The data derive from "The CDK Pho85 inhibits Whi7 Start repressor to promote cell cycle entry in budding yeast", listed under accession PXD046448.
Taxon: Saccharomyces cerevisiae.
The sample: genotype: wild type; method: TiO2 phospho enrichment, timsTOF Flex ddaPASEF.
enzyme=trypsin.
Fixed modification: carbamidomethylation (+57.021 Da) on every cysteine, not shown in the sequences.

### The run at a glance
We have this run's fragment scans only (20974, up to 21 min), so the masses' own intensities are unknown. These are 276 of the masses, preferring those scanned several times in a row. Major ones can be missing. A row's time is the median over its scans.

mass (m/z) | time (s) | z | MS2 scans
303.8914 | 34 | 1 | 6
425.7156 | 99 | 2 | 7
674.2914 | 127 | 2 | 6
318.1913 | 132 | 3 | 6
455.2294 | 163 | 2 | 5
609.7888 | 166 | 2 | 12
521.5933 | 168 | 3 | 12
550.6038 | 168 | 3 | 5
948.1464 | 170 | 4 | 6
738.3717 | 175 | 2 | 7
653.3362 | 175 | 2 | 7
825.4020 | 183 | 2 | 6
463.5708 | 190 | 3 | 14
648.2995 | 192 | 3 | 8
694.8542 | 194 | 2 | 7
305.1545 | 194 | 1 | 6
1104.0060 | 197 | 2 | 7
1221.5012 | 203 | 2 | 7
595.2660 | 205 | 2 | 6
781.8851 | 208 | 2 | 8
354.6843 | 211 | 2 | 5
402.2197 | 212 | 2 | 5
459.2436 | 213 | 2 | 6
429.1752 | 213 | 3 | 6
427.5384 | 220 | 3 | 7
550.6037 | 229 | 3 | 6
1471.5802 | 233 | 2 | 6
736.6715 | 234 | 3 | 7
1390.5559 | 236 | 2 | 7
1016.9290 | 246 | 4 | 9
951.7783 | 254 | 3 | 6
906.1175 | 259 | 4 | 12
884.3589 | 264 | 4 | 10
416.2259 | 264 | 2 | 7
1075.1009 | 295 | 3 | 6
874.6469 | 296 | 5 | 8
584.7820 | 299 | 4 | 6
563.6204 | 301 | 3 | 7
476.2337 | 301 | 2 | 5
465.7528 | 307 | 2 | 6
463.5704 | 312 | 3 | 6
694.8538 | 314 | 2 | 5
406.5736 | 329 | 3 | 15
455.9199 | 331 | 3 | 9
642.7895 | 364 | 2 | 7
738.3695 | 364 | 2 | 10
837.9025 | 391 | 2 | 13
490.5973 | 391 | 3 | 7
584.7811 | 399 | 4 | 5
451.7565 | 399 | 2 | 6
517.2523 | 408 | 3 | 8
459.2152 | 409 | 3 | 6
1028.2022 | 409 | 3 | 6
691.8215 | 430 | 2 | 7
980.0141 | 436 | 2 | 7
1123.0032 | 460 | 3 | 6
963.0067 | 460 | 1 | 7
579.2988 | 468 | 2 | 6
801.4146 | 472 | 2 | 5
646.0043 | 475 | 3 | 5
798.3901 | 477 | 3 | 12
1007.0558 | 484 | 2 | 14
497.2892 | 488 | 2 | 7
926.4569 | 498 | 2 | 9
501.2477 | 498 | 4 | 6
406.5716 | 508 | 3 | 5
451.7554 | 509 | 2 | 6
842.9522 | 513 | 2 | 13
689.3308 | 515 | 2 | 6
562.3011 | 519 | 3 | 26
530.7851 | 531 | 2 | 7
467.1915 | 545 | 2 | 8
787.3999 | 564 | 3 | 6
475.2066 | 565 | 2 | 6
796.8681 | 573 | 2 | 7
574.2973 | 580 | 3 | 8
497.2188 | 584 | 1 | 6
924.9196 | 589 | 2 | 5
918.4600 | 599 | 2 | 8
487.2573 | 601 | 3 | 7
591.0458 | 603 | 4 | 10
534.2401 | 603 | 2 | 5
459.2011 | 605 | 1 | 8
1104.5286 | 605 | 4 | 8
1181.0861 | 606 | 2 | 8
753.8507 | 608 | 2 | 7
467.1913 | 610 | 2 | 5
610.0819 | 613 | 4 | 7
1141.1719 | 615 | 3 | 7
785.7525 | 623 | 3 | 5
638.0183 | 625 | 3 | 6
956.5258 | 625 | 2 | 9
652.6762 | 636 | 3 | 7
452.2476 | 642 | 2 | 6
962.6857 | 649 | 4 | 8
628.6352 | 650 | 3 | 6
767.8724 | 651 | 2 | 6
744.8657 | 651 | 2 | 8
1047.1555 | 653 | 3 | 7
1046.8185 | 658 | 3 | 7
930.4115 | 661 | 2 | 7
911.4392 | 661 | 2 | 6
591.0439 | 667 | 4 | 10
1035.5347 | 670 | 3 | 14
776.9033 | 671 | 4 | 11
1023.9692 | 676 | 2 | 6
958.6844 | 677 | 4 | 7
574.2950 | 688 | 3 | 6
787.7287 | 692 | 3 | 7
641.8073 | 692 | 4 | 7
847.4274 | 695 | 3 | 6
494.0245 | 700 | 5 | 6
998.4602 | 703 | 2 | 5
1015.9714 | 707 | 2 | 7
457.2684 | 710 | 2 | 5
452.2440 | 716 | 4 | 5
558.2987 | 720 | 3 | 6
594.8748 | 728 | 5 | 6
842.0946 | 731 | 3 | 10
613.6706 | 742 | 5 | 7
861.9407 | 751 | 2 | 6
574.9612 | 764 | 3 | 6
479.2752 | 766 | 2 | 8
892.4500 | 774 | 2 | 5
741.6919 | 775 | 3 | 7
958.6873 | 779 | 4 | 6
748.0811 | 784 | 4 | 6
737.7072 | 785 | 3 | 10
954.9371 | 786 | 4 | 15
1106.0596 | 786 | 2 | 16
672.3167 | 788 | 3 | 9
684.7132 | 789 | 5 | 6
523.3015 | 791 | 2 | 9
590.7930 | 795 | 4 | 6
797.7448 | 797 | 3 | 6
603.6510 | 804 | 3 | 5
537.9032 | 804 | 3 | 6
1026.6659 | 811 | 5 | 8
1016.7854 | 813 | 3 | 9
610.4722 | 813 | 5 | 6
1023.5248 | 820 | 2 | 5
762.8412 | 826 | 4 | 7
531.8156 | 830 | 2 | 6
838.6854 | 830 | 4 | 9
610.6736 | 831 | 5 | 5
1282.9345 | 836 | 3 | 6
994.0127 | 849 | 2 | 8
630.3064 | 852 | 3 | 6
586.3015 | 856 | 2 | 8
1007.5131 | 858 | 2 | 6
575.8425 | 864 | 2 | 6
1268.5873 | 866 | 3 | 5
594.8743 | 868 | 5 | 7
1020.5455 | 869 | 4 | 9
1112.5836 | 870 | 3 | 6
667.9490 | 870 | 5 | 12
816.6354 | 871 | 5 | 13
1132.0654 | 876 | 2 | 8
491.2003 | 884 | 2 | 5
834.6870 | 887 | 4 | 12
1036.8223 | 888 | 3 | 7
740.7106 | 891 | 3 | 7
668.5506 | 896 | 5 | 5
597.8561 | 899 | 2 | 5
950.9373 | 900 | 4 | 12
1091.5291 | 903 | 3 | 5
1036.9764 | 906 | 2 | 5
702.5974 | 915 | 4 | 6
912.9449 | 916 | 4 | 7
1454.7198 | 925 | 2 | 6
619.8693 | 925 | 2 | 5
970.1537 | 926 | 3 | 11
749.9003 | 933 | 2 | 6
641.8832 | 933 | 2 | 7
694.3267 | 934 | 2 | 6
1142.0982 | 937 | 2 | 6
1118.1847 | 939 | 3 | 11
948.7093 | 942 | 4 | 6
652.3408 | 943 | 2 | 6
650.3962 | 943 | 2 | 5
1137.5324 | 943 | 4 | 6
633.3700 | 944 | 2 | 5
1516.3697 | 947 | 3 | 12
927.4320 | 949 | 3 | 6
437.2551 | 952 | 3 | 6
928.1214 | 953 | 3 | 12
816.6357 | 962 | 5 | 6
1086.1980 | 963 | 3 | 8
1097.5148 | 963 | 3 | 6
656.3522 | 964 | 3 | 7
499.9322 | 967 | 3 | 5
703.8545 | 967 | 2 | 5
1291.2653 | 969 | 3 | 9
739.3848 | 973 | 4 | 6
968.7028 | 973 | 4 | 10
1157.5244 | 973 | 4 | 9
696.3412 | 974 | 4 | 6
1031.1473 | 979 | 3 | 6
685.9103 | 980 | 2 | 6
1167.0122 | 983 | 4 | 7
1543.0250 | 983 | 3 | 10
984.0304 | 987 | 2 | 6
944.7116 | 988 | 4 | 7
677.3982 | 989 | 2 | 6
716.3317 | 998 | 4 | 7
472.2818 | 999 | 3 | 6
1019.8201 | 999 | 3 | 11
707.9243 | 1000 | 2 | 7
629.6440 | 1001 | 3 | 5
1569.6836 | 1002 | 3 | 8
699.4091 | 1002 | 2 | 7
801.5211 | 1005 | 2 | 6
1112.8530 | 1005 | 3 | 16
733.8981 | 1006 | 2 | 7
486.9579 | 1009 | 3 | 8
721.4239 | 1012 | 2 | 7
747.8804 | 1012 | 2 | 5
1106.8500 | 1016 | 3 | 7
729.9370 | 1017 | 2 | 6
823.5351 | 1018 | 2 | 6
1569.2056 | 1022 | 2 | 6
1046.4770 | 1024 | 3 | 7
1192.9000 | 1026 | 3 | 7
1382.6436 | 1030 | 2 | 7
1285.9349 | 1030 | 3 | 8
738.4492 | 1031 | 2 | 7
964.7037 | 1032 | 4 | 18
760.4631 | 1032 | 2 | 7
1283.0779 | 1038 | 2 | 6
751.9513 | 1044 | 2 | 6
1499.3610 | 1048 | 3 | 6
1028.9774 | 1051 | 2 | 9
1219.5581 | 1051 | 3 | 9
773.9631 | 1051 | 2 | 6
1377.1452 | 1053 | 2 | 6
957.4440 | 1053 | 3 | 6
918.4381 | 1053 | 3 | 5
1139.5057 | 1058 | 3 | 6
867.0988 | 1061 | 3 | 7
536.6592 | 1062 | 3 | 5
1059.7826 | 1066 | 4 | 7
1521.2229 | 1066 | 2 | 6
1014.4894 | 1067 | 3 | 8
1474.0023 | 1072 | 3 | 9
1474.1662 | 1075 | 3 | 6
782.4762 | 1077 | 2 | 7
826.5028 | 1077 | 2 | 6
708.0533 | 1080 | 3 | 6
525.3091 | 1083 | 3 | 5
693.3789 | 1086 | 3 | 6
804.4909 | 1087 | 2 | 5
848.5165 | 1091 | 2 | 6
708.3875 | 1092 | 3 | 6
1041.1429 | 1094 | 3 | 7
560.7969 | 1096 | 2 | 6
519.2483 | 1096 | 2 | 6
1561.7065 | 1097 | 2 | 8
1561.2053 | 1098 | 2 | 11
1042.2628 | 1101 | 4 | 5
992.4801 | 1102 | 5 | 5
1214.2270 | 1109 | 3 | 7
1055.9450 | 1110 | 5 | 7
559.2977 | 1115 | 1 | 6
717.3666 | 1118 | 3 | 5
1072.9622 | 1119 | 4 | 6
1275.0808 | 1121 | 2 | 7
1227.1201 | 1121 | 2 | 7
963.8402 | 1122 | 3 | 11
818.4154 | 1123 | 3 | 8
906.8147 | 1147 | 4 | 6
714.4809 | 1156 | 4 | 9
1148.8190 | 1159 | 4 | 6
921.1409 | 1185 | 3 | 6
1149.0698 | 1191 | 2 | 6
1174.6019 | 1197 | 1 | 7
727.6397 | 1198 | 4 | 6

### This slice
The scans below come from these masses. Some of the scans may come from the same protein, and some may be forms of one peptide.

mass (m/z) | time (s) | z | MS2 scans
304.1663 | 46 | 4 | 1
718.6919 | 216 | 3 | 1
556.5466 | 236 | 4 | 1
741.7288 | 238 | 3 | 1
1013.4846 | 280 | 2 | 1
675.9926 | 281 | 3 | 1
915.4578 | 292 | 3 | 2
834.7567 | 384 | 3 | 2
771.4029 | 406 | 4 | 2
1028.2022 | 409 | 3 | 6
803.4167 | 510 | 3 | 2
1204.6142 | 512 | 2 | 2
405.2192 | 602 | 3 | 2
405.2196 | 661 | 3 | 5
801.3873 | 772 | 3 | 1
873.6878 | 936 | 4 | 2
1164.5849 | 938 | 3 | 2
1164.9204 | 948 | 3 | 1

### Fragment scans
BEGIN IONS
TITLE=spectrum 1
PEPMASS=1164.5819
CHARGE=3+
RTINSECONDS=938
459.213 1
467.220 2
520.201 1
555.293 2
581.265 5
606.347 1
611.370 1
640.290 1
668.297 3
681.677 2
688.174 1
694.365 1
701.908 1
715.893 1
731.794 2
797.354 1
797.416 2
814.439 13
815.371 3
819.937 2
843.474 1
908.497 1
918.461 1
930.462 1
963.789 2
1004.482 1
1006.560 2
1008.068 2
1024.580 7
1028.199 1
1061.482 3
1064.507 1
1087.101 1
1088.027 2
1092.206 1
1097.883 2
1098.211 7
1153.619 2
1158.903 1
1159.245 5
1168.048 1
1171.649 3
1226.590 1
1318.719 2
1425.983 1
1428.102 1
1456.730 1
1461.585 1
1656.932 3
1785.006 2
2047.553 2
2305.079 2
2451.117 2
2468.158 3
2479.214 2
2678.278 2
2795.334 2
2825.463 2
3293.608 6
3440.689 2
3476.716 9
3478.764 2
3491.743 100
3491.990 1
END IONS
Fragment assignments:
b4+	467.220
b5+	581.265
b6+	668.297
b7-H2O+	797.354
y7-NH3+	797.416
y7+	814.439
b7+	815.371
y9-H2O+	1006.560
y9+	1024.580
y28+++	1097.883
y28+++ M+1	1098.211
y10-H2O+	1153.619
p-NH3+++	1158.903
y10+	1171.649
y11+	1318.719
b13-NH3+	1461.585
y14+	1656.932
y15+	1785.006
b21-NH3+	2451.117
b21+	2468.158
b23+	2678.278
p+	3491.743
Top hit: SIHENSFNNNYSATQKPLQFFPIPTNLQNK (good)
From: Regulatory protein SWI4 (SWI4, P25302)

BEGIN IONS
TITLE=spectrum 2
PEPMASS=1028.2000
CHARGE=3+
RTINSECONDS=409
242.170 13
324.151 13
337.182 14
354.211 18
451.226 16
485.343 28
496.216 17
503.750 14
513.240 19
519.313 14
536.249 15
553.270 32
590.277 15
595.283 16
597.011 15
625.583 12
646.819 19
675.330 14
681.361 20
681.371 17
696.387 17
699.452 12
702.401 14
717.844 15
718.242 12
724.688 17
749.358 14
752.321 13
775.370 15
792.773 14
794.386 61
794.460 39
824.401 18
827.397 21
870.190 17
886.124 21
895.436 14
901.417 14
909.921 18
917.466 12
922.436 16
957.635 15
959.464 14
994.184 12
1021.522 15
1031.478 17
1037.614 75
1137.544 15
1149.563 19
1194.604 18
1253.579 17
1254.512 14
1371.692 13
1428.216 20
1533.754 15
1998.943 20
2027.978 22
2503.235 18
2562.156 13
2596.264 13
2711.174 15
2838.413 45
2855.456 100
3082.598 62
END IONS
Fragment assignments:
internal PQK	354.211
y4+	485.343
internal QQQQ	513.240
y9++	519.313
internal PQNNV	553.270
internal PQNNVK	681.371
internal PQKNYY	794.386
b14++	895.436
b15++	959.464
b8+	1021.522
y9+	1037.614
b9+	1149.563
y19++	1194.604
y23++	1428.216
b12+	1533.754
b16-H2O+	2027.978
y23-NH3+	2838.413
y23+	2855.456
p+	3082.598
Top hit: NLPQKNYYQQQQQQQQPQNNVKIPK (good)
From: Regulatory protein SWI4 (SWI4, P25302)

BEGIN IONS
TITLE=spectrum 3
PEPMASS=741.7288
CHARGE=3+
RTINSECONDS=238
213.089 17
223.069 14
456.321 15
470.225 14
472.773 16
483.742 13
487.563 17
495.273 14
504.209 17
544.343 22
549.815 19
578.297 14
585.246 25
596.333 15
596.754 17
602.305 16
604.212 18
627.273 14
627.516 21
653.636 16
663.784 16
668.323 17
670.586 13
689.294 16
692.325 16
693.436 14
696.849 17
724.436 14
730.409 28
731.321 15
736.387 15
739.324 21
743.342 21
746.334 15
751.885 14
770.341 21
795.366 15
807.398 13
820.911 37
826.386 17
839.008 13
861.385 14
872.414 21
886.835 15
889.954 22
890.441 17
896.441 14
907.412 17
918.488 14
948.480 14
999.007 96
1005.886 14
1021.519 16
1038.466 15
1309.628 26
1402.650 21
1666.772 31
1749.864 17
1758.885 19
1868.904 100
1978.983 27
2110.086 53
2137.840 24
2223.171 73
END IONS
Fragment assignments:
b4+	456.321
internal PDKE	470.225
internal KTQH	495.273
y5+	544.343
b12++	696.849
y7+	730.409
y14++	751.885
b16++	889.954
y9+	918.488
y18++	999.007
y16-H2O+	1749.864
y17+	1868.904
y18-H2O+	1978.983
y19+	2110.086
p+	2223.171
Top hit: IIKTQHPDKEDSTADVNIAK (firm)
From: Regulatory protein SWI4 (SWI4, P25302)

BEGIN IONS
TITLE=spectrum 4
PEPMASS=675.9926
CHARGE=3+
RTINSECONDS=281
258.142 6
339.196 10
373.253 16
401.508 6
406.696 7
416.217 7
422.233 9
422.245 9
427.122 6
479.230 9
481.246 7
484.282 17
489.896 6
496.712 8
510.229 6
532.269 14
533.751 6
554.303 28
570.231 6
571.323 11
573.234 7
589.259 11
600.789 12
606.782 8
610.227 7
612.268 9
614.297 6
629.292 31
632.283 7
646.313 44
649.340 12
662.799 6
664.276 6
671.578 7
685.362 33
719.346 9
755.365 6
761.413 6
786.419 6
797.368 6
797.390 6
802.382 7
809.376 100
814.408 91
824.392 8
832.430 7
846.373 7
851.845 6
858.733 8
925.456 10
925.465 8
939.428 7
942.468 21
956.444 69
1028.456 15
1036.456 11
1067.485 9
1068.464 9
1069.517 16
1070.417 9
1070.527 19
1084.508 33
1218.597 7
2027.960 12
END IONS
Fragment assignments:
y2-H2O+	258.142
b4+	484.282
y4+	532.269
y8-H2O++	533.751
b5-NH3+	554.303
b5+	571.323
b10-NH3++	600.789
y9++	606.782
y5-NH3+	629.292
y5+	646.313
y10-NH3++	662.799
b6+	685.362
b7-NH3+	797.368
y6+	809.376
b7+	814.408
b8-NH3+	925.456
y7-NH3+	939.428
b8+	942.468
y7+	956.444
y8-NH3+	1067.485
b9+	1070.527
y8+	1084.508
Top hit: KLNQSNEQQFYNQQEK (firm)
From: Regulatory protein SWI4 (SWI4, P25302)

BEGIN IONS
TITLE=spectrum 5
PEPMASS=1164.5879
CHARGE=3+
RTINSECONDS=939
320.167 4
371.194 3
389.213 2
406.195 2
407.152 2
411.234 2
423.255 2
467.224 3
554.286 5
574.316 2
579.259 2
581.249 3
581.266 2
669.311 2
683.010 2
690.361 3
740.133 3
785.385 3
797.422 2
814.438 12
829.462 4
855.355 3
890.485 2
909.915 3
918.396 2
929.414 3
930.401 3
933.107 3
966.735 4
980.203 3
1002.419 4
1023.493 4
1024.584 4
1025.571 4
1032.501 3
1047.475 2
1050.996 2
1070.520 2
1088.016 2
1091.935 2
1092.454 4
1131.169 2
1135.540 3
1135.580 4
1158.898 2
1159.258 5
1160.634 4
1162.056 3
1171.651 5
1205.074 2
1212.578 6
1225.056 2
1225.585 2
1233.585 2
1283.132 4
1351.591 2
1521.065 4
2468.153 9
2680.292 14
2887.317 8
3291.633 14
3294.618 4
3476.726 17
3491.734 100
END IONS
The same precursor as scan 1 and at about the same time. Shared peaks include scan 1's b4+, b5+, b21+, y7+, y9+ and y10+.
Fragment assignments:
b3-H2O+	320.167
y3+	389.213
b4+	467.224
b10++	579.259
b5+	581.266
y7-NH3+	797.422
y7+	814.438
b16-NH3++	909.915
b8+	929.414
b18++	1023.493
y9+	1024.584
y29+++	1135.580
p-NH3+++	1158.898
y10+	1171.651
b21-H2O++	1225.585
b22++	1283.132
b21+	2468.153
y28+	3291.633
p+	3491.734
Top hit: SIHENSFNNNYSATQKPLQFFPIPTNLQNK (good)
From: Regulatory protein SWI4 (SWI4, P25302)

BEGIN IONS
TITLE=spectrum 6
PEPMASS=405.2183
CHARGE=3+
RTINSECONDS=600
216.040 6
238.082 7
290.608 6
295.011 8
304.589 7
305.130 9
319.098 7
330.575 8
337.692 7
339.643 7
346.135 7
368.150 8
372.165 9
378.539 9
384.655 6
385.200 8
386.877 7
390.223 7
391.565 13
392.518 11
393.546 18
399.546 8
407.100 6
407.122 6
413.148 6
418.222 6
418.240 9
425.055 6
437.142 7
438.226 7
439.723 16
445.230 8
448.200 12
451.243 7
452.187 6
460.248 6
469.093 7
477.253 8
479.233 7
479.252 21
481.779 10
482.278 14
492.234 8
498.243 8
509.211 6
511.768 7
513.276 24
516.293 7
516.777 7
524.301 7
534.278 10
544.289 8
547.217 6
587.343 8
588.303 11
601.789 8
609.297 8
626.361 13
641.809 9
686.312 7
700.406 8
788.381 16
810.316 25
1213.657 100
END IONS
Fragment assignments:
p-NH3+++	399.546
b8-NH3++	439.723
y9++	481.779
y5+	513.276
b10++	534.278
b5+	588.303
y6+	626.361
p+	1213.657
Top hit: NHKHALHGTAK (good)
From: Large ribosomal subunit protein eL29 (RPL29, P05747)

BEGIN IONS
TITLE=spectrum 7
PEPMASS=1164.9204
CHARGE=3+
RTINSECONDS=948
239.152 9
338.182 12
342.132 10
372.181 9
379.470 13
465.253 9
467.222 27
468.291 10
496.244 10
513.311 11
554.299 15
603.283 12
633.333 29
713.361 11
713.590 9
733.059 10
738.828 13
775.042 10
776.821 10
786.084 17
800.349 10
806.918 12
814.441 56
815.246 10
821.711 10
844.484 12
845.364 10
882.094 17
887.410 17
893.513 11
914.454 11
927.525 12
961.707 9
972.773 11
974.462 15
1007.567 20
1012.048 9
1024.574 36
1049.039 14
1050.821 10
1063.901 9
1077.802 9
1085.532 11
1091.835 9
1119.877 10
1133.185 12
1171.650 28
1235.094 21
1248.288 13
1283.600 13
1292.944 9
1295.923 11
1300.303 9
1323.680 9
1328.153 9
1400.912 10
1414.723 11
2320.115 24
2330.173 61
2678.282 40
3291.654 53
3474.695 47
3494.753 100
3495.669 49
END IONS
Fragment assignments:
b3+	338.182
y3-NH3+	372.181
b4+	467.222
y7+	814.441
y8+	927.525
y17++	1007.567
y9+	1024.574
y10+	1171.650
b21++	1235.094
b22++	1283.600
Top hit: SIHENSFNN(+0.98)NYSATQKPLQFFPIPTNLQNK (speculative); SIHENSFN(+0.98)NNYSATQKPLQFFPIPTNLQNK (speculative); SIHENSFNNN(+0.98)YSATQKPLQFFPIPTNLQNK (speculative); SIHEN(+0.98)SFNNNYSATQKPLQFFPIPTNLQNK (speculative)
Localization is not certain.
From: Regulatory protein SWI4 (SWI4, P25302), if the peptide is right

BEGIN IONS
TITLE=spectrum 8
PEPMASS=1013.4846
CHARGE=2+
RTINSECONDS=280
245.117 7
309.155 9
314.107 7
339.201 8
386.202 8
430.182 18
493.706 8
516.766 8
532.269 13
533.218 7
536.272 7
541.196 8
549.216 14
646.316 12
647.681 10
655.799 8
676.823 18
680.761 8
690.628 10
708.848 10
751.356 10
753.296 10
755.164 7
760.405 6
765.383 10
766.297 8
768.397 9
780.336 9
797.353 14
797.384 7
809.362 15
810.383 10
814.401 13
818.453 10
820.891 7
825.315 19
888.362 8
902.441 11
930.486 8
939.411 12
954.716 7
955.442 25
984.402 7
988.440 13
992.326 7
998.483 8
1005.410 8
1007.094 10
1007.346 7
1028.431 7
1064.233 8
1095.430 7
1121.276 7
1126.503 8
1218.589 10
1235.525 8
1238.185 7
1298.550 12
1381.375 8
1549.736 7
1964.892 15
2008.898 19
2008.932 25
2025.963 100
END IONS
Same neutral mass as scan 4, in a different charge state and at about the same time. Shared peaks include that scan's b7+, y4+ and y5+.
Fragment assignments:
b3-NH3+	339.201
y3-H2O+	386.202
y4+	532.269
y5+	646.316
b7-NH3+	797.384
b7+	814.401
y7-NH3+	939.411
p+	2025.963
Top hit: KLNQSNEQQFYNQQEK (tentative)
From: Regulatory protein SWI4 (SWI4, P25302), if the peptide is right

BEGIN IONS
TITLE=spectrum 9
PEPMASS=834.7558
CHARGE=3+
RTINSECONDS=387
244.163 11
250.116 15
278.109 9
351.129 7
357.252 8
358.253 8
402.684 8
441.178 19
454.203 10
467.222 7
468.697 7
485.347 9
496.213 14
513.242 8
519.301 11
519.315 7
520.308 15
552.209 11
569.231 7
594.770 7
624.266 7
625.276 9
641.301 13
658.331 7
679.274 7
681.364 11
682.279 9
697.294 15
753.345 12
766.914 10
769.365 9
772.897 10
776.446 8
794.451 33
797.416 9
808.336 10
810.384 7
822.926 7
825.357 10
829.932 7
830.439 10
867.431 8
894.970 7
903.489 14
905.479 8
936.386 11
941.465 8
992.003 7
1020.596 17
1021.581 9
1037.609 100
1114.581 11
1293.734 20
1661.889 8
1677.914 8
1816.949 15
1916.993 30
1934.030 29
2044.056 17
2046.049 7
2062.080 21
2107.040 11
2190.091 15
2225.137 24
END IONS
Compared with scan 2, this peptide measures about 580.33 Da lighter. Shared peaks include that scan's y4+, y9+ and y9++. Shifted by that mass: that scan's b9+ to 569.231 (b4+ here).
Fragment assignments:
y2+	244.163
a2+	250.116
b2+	278.109
y3+	357.252
b3+	441.178
internal PQNN	454.203
y4+	485.347
internal QQQQ	513.242
y9++	519.315
b4-NH3+	552.209
b4+	569.231
b5-H2O+	679.274
b5+	697.294
y13-NH3++	766.914
b6-NH3+	808.336
b6+	825.357
y15-NH3++	894.970
y15++	903.489
b7-NH3+	936.386
y9-NH3+	1020.596
y9+	1037.609
y11+	1293.734
y14+	1677.914
y16-NH3+	1916.993
y16+	1934.030
y17+	2062.080
y18+	2225.137
Top hit: NYYQQQQQQQQPQNNVKIPK (firm)
From: Regulatory protein SWI4 (SWI4, P25302)

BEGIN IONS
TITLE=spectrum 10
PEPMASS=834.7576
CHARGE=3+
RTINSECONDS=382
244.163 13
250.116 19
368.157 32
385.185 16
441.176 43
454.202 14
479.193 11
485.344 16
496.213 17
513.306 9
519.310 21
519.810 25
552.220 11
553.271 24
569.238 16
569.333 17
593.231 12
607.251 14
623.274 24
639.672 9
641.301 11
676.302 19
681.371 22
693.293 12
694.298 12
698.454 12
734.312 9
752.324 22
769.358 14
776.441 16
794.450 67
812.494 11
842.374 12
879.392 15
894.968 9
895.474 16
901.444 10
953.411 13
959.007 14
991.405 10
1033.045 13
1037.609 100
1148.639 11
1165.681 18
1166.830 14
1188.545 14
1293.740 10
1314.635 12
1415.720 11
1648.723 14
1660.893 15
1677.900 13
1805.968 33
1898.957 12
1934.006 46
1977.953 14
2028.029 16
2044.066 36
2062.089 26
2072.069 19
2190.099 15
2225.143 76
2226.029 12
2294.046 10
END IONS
Same precursor as scan 9 and at about the same time. Recurring here: scan 9's y4+, y9+, y9++, y11+, y14+, y16+, y17+ and y18+.
Fragment assignments:
y2+	244.163
a2+	250.116
internal QQQ	385.185
b3+	441.176
internal PQNN	454.202
y4+	485.344
y9++	519.310
y9++ M+1	519.810
internal PQNNV	553.271
b4+	569.238
internal PQNNVK	681.371
y6+	698.454
y7+	812.494
y15-NH3++	894.968
y15-NH3++ M+1	895.474
b7+	953.411
y16-NH3++	959.007
y9+	1037.609
y10-NH3+	1148.639
y10+	1165.681
y11+	1293.740
y14-NH3+	1660.893
y14+	1677.900
y15+	1805.968
y16+	1934.006
y17+	2062.089
y18+	2225.143
Top hit: NYYQQQQQQQQPQNNVKIPK (firm)
From: Regulatory protein SWI4 (SWI4, P25302)

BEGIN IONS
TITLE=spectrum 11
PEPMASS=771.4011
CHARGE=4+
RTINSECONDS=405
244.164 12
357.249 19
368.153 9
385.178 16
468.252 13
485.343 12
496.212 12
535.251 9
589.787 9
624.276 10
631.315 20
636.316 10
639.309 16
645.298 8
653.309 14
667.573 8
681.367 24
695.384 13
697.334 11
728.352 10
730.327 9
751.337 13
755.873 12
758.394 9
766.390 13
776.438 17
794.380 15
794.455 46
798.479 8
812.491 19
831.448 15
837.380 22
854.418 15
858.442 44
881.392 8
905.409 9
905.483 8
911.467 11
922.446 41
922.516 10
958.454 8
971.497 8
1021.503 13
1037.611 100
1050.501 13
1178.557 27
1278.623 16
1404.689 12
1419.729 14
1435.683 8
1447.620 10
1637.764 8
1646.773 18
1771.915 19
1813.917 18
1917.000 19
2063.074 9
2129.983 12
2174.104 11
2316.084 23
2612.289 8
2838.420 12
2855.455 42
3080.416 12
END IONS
The same neutral mass as scan 2, in a different charge state and at about the same time. Shared peaks include that scan's b8+, y4+, y9+ and y23+.
Fragment assignments:
y2+	244.164
y3+	357.249
internal PQKN	468.252
y4+	485.343
internal PQKNY	631.315
b10++	639.309
internal PQNNVK	681.367
b6+	695.384
internal PQKNYY	794.380
y7+	812.491
b7+	858.442
b8+	1021.503
y9+	1037.611
y23-NH3++	1419.729
y16-NH3+	1917.000
y23-NH3+	2838.420
y23+	2855.455
Top hit: NLPQKNYYQQQQQQQQPQNNVKIPK (good)
From: Regulatory protein SWI4 (SWI4, P25302)

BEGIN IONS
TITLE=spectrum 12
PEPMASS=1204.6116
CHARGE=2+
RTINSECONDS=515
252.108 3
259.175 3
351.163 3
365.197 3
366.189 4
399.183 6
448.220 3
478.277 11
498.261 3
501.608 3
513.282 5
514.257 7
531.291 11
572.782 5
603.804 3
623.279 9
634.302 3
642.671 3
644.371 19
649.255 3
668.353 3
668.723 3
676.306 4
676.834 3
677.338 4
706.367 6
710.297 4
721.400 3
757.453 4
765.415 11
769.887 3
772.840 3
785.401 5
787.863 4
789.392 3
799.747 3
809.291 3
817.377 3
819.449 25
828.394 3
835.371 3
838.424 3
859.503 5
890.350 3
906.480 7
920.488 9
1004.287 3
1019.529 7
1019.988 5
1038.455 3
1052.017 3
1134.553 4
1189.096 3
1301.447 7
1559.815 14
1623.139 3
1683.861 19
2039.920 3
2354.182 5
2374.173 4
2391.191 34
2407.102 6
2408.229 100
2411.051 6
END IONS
Fragment assignments:
b2+	252.108
b3+	365.197
b4+	478.277
y4-H2O+	513.282
y4-NH3+	514.257
y4+	531.291
y5+	644.371
b6+	706.367
y6+	757.453
b15-H2O++	817.377
b7+	819.449
b8+	906.480
b10+	1134.553
p+	2408.229
Top hit: HNLINNISNNSNQSTIIQQQK (firm)
From: Regulatory protein SWI4 (SWI4, P25302)

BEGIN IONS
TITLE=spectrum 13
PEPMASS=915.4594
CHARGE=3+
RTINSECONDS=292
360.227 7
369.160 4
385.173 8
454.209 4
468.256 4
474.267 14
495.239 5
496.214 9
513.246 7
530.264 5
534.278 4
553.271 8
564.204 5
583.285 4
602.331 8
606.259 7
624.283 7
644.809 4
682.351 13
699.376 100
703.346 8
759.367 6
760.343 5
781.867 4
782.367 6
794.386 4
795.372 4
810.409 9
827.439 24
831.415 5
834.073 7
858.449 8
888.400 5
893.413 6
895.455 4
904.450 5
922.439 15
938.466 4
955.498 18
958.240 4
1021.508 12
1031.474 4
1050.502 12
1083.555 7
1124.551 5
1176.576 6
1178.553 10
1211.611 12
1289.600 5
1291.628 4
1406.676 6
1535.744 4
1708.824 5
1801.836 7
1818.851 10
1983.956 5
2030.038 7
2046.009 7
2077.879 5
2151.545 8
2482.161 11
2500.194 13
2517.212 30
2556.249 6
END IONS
Against scan 11, this peptide measures about 338.22 Da lighter. The peaks in common include that scan's b7+ and b8+. Moved by the same mass: scan 11's y7+ to 474.267 (y4+ here), y9+ to 699.376 (y6+ here), y23+ to 2517.212 (y20+ here).
Fragment assignments:
y3+	360.227
internal PQNN	454.209
internal PQKN	468.256
y4+	474.267
internal QQQQ	513.246
internal PQNNV	553.271
y5+	602.331
y6-NH3+	682.351
y6+	699.376
b11++	703.346
internal PQKNYY	794.386
y7-NH3+	810.409
y7+	827.439
b13++	831.415
b7+	858.449
y8-NH3+	938.466
y8+	955.498
b8+	1021.508
y9+	1083.555
y10+	1211.611
b16+	2046.009
b20-NH3+	2482.161
y20-NH3+	2500.194
y20+	2517.212
Top hit: NLPQKNYYQQQQQQQQPQNNVK (firm)
From: Regulatory protein SWI4 (SWI4, P25302)

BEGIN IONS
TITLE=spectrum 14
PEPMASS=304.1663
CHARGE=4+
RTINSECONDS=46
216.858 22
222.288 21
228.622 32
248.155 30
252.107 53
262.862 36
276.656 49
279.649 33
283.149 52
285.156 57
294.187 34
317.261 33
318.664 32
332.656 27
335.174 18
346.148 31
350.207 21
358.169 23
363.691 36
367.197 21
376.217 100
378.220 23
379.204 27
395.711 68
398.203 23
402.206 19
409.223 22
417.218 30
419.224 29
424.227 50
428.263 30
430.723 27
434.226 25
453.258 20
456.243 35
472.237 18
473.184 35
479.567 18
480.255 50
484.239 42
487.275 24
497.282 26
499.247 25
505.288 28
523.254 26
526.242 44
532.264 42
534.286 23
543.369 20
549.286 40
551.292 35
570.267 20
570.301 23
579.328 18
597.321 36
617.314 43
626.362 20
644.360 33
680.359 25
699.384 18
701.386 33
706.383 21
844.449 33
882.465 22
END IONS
Fragment assignments:
b2+	252.107
y4+	376.217
y8-NH3++	409.223
b4-H2O+	499.247
b10++	534.286
y6+	626.362
b6+	701.386
Top hit: NHKHALHGTAK (tentative)
From: Large ribosomal subunit protein eL29 (RPL29, P05747), if the peptide is right

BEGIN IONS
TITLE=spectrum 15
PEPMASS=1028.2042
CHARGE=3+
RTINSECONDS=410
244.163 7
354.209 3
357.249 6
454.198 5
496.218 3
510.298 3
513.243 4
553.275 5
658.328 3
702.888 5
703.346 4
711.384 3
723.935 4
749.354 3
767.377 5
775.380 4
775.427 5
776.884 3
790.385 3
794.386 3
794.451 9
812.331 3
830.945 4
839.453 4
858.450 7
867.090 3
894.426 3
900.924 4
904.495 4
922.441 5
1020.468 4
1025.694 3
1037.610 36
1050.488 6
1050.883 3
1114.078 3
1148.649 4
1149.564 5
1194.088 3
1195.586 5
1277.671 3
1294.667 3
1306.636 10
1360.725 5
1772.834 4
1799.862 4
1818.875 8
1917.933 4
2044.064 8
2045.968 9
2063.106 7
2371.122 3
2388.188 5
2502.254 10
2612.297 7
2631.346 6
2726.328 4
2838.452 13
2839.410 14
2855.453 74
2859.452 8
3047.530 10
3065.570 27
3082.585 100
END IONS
Same precursor as scan 2 and at about the same time. Shared peaks include scan 2's b9+, y9+ and y23+.
Fragment assignments:
y2+	244.163
y3+	357.249
internal QQQQ	513.243
internal PQNNV	553.275
y12-NH3++	702.888
b11++	703.346
y12++	711.384
b12++	767.377
y13++	775.427
internal PQKNYY	794.386
y14-NH3++	830.945
y14++	839.453
b7+	858.450
y9+	1037.610
y10-NH3+	1148.649
b9+	1149.564
b14-NH3+	1772.834
b15+	1917.933
b16+	2045.968
y19+	2388.188
y20+	2502.254
b22+	2726.328
y23-NH3+	2838.452
b23+	2839.410
y23+	2855.453
p+	3082.585
Top hit: NLPQKNYYQQQQQQQQPQNNVKIPK (firm)
From: Regulatory protein SWI4 (SWI4, P25302)

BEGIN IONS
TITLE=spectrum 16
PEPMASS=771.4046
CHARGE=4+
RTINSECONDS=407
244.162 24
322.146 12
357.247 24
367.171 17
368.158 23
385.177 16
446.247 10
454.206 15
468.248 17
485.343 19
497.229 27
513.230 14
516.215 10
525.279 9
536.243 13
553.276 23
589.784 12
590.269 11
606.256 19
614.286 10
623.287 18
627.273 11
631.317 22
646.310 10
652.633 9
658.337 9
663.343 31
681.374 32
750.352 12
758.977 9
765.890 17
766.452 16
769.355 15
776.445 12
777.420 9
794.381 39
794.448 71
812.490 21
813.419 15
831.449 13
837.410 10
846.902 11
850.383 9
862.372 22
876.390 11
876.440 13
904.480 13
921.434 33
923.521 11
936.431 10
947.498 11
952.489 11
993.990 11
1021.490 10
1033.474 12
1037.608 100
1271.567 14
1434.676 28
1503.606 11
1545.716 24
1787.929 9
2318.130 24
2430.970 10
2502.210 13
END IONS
The same neutral mass as scan 15, in a different charge state and at about the same time. Shared peaks include that scan's y2+, y3+, y9+ and y20+.
Fragment assignments:
y2+	244.162
y3+	357.247
internal QQQ	385.177
y4+	485.343
internal PQKNY	631.317
internal PQKNYY	794.381
y7+	812.490
y8-NH3+	923.521
y23+++	952.489
b8+	1021.490
y9+	1037.608
y20+	2502.210
Top hit: NLPQKNYYQQQQQQQQPQNNVKIPK (good)
From: Regulatory protein SWI4 (SWI4, P25302)

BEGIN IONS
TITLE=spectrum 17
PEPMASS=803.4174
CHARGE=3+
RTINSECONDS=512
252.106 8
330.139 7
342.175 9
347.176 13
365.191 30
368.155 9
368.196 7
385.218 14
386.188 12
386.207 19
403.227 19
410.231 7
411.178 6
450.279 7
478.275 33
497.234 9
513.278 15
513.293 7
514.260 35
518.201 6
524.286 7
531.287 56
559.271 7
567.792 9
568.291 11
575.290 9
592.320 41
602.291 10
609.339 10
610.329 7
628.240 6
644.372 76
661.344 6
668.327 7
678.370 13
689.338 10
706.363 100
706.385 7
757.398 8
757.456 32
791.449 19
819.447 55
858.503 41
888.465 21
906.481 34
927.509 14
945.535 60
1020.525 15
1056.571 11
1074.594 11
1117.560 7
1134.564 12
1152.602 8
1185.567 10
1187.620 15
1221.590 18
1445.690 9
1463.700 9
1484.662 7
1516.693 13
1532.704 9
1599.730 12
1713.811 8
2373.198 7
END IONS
The same neutral mass as scan 12, in a different charge state and at about the same time. Shared peaks include that scan's b4+, b6+, b7+, b8+, b10+, y4+, y5+ and y6+.
Fragment assignments:
b2+	252.106
internal SNQ	330.139
internal INN	342.175
b3-H2O+	347.176
b3+	365.191
y3-H2O+	385.218
y3-NH3+	386.207
y3+	403.227
b7++	410.231
a4+	450.279
b4+	478.275
y4-H2O+	513.278
y4-NH3+	514.260
y4+	531.287
b10-NH3++	559.271
b10++	567.792
b10++ M+1	568.291
b5-NH3+	575.290
b5+	592.320
b11-H2O++	602.291
y5+	644.372
b12++	668.327
a6+	678.370
b6-NH3+	689.338
b6+	706.363
y6+	757.456
a7+	791.449
b7+	819.447
y7+	858.503
b8-H2O+	888.465
b8+	906.481
y8-H2O+	927.509
y8+	945.535
b9+	1020.525
y9-NH3+	1056.571
b10+	1134.564
y10+	1187.620
b11+	1221.590
b13-H2O+	1445.690
b13+	1463.700
b14-H2O+	1532.704
Top hit: HNLINNISNNSNQSTIIQQQK (firm)
From: Regulatory protein SWI4 (SWI4, P25302)

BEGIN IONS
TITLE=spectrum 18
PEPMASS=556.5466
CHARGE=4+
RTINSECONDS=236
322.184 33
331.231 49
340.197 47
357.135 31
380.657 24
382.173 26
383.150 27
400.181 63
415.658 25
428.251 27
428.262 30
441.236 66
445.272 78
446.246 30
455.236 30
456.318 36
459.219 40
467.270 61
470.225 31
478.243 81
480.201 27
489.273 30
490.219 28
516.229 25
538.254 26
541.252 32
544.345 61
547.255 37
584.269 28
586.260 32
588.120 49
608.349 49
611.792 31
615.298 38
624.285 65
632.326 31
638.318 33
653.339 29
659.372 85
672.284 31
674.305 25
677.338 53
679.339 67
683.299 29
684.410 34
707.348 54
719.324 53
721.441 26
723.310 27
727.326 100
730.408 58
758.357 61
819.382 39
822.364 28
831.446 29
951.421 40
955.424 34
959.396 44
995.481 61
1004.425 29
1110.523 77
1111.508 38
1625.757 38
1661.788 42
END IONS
The same neutral mass as scan 3, in a different charge state and at about the same time. Shared peaks include scan 3's b4+, y5+ and y7+.
Fragment assignments:
y3+	331.231
internal ADVN	400.181
y4-NH3+	428.251
y4+	445.272
b4+	456.318
b8++	467.270
internal PDKE	470.225
internal HPDK	478.243
y5+	544.345
b11++	653.339
y6+	659.372
internal PDKEDS	672.284
b6+	721.441
y7+	730.408
y8+	831.446
b15-H2O+	1661.788
Top hit: IIKTQHPDKEDSTADVNIAK (firm)
From: Regulatory protein SWI4 (SWI4, P25302)

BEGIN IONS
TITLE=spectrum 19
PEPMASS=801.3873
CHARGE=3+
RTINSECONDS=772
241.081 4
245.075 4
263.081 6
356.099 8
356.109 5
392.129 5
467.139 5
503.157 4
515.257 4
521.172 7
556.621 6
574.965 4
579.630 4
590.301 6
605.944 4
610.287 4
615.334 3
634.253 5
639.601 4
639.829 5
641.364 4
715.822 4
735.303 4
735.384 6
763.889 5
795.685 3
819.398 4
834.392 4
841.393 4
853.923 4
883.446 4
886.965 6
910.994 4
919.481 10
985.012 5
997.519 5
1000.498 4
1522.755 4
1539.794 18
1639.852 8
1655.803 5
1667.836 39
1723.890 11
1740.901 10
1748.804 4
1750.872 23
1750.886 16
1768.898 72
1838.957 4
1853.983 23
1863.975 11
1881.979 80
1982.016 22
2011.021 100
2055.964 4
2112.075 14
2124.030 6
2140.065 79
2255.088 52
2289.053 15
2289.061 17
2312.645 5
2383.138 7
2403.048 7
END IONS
Fragment assignments:
y2-H2O+	245.075
y3+	392.129
y4-H2O+	503.157
y4+	521.172
y5+	634.253
y6+	735.303
b14-NH3+	1522.755
b14+	1539.794
a15+	1639.852
b15+	1667.836
a16+	1740.901
b16-H2O+	1750.886
b16+	1768.898
a17+	1853.983
b17-H2O+	1863.975
b17+	1881.979
b18+	2011.021
y18-NH3+	2055.964
a19+	2112.075
b19+	2140.065
b20+	2255.088
y20+	2289.061
Top hit: ISENGQRDLDRIAAQTLEEDE (good)
From: Small ribosomal subunit protein eS19A (RPS19A, P07280) (or a close relative)

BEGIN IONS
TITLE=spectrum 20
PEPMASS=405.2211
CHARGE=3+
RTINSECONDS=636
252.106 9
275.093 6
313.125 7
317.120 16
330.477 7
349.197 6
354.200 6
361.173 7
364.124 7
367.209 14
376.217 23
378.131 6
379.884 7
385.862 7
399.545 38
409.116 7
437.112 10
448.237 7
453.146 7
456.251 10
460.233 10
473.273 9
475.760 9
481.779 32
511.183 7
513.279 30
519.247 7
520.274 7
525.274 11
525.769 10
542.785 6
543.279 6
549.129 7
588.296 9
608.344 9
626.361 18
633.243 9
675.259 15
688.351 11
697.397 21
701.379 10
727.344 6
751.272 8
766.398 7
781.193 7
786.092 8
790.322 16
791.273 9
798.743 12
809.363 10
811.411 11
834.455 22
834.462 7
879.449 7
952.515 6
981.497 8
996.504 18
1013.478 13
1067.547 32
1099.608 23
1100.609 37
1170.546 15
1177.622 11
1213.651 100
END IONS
The same precursor as scan 6. Shared peaks include scan 6's b5+, y5+, y6+ and y9++.
Fragment assignments:
b2+	252.106
y7++	349.197
y10+++	367.209
y4+	376.217
p-NH3+++	399.545
b8++	448.237
y9-NH3++	473.273
y9++	481.779
y5+	513.279
b10-H2O++	525.274
b10-NH3++	525.769
b5+	588.296
y6-H2O+	608.344
y6+	626.361
y7+	697.397
b6+	701.379
y8+	834.455
b9+	996.504
b10+	1067.547
y10+	1099.608
p+	1213.651
Top hit: NHKHALHGTAK (firm)
From: Large ribosomal subunit protein eL29 (RPL29, P05747)

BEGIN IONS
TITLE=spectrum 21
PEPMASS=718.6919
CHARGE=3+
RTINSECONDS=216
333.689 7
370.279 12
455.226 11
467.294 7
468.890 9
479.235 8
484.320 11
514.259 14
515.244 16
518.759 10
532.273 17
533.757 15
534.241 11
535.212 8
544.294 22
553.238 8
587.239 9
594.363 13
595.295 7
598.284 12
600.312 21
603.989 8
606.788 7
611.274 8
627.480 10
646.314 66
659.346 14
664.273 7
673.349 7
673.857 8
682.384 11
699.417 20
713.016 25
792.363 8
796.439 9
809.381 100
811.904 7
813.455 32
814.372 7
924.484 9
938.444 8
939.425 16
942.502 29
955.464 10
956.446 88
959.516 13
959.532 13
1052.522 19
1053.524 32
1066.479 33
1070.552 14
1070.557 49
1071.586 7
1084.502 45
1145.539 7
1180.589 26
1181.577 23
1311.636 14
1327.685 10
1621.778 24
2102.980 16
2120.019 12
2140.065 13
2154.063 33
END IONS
Compared with scan 4, this peptide measures about 128.10 Da heavier. Shared peaks include scan 4's y4+, y5+, y6+, y7+, y8+ and y9++. Shifted by that mass: scan 4's b5+ to 699.417 (b6+ here), b6+ to 813.455 (b7+ here), b7+ to 942.502 (b8+ here), b8+ to 1070.557 (b9+ here).
Fragment assignments:
b3+	370.279
b4-NH3+	467.294
b4+	484.320
y4-H2O+	514.259
y4-NH3+	515.244
y4+	532.273
y8-H2O++	533.757
y8-NH3++	534.241
internal QFYN	553.238
b5-H2O+	594.363
y9++	606.788
y5+	646.314
b11++	673.349
b11++ M+1	673.857
b6-NH3+	682.384
b6+	699.417
p-NH3+++	713.016
y6-NH3+	792.363
b7-NH3+	796.439
y6+	809.381
b13++	811.904
b7+	813.455
b8-H2O+	924.484
y7-H2O+	938.444
y7-NH3+	939.425
b8+	942.502
y7+	956.446
b9-NH3+	1053.524
y8-H2O+	1066.479
b9+	1070.557
y8+	1084.502
b10-H2O+	1180.589
b10-NH3+	1181.577
b11-H2O+	1327.685
p+	2154.063
Top hit: KKLNQSNEQQFYNQQEK (firm)
From: Regulatory protein SWI4 (SWI4, P25302)

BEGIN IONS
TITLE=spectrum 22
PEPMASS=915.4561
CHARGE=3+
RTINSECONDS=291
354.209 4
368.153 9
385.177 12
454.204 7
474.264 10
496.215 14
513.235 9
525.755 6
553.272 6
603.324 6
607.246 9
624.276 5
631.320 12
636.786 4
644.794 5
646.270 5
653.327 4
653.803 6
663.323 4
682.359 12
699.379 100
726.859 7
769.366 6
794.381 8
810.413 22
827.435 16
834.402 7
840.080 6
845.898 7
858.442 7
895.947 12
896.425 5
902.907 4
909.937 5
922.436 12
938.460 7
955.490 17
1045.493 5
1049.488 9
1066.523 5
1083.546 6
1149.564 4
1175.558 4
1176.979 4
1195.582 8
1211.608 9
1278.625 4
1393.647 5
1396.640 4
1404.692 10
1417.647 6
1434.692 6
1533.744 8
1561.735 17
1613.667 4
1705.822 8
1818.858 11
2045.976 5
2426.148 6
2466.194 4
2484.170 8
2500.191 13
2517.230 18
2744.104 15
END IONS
The same precursor as scan 13 and at about the same time. Shared peaks include scan 13's b16+, y4+, y6+, y7+, y8+, y9+, y10+ and y20+.
Fragment assignments:
internal PQNN	454.204
y4+	474.264
internal PQNNV	553.272
internal PQKNY	631.320
y6-NH3+	682.359
y6+	699.379
internal PQKNYY	794.381
y7-NH3+	810.413
y7+	827.435
b7+	858.442
y8-NH3+	938.460
y8+	955.490
y9-NH3+	1066.523
y9+	1083.546
b9+	1149.564
y10+	1211.608
b12+	1533.744
b16+	2045.976
y20-NH3+	2500.191
y20+	2517.230
Top hit: NLPQKNYYQQQQQQQQPQNNVK (good)
From: Regulatory protein SWI4 (SWI4, P25302)

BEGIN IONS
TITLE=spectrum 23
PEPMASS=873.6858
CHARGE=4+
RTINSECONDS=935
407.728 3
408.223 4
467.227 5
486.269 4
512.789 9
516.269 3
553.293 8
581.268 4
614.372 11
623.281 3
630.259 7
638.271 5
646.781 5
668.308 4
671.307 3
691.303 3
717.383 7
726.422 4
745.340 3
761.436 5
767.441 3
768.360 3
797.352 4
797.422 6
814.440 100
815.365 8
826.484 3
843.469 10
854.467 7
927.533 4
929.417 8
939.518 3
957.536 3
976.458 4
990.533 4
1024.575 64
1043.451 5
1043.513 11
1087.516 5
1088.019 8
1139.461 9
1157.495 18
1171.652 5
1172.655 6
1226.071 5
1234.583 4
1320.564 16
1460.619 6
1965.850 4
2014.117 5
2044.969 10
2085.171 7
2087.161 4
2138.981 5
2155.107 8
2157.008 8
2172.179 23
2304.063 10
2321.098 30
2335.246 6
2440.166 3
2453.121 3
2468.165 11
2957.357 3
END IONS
Same neutral mass as scan 1, in a different charge state and at about the same time. Recurring here: scan 1's b4+, b5+, b6+, b7+, b21+, y7+, y9+ and y10+.
Fragment assignments:
y7++	407.728
b4+	467.227
internal PLQF	486.269
y9++	512.789
b5+	581.268
b6+	668.308
y6+	717.383
b7-H2O+	797.352
y7-NH3+	797.422
y7+	814.440
b7+	815.365
y8+	927.533
b8+	929.417
y9+	1024.575
b9+	1043.451
b19++	1087.516
b19++ M+1	1088.019
b10+	1157.495
y10+	1171.652
y10+ M+1	1172.655
b21-NH3++	1226.071
b21++	1234.583
b11+	1320.564
b13-H2O+	1460.619
y17+	2014.117
y18+	2085.171
b19-NH3+	2157.008
y19+	2172.179
b20-NH3+	2304.063
b20+	2321.098
y20+	2335.246
a21+	2440.166
b21+	2468.165
Top hit: SIHENSFNNNYSATQKPLQFFPIPTNLQNK (firm)
From: Regulatory protein SWI4 (SWI4, P25302)

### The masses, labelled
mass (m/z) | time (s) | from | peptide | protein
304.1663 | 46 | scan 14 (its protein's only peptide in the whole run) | NHKHALHGTAK (only a guess) | RPL29, if the peptide is right (rests on one peptide)
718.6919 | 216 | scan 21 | KKLNQSNEQQFYNQQEK | SWI4
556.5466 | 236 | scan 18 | IIKTQHPDKEDSTADVNIAK | SWI4
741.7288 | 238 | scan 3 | IIKTQHPDKEDSTADVNIAK | SWI4
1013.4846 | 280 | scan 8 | KLNQSNEQQFYNQQEK (uncertain) | SWI4, if the peptide is right
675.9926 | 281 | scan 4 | KLNQSNEQQFYNQQEK | SWI4
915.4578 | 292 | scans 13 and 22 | NLPQKNYYQQQQQQQQPQNNVK | SWI4
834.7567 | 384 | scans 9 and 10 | NYYQQQQQQQQPQNNVKIPK | SWI4
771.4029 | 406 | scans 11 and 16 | NLPQKNYYQQQQQQQQPQNNVKIPK | SWI4
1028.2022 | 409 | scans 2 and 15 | NLPQKNYYQQQQQQQQPQNNVKIPK | SWI4
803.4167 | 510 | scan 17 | HNLINNISNNSNQSTIIQQQK | SWI4
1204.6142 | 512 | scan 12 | HNLINNISNNSNQSTIIQQQK | SWI4
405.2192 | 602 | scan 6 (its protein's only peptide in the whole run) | NHKHALHGTAK | RPL29 (rests on one peptide)
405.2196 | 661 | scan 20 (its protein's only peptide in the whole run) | NHKHALHGTAK | RPL29 (rests on one peptide)
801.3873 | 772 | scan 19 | ISENGQRDLDRIAAQTLEEDE | RPS19A (or a close relative)
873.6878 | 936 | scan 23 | SIHENSFNNNYSATQKPLQFFPIPTNLQNK | SWI4
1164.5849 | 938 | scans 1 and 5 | SIHENSFNNNYSATQKPLQFFPIPTNLQNK | SWI4
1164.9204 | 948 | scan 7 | SIHENSFNN(+0.98)NYSATQKPLQFFPIPTNLQNK (only a guess) | SWI4, if the peptide is right

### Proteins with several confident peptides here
- Scans 1, 2, 3, 4, 5, 9, 10, 11, 12, 13, 15, 16, 17, 18, 21, 22 and 23: 8 peptides of Regulatory protein SWI4 (SWI4, P25302). These scans cover residues 245-295, 375-391 and 708-752 of its 1093 residues. Scans 7 and 8 may belong here too.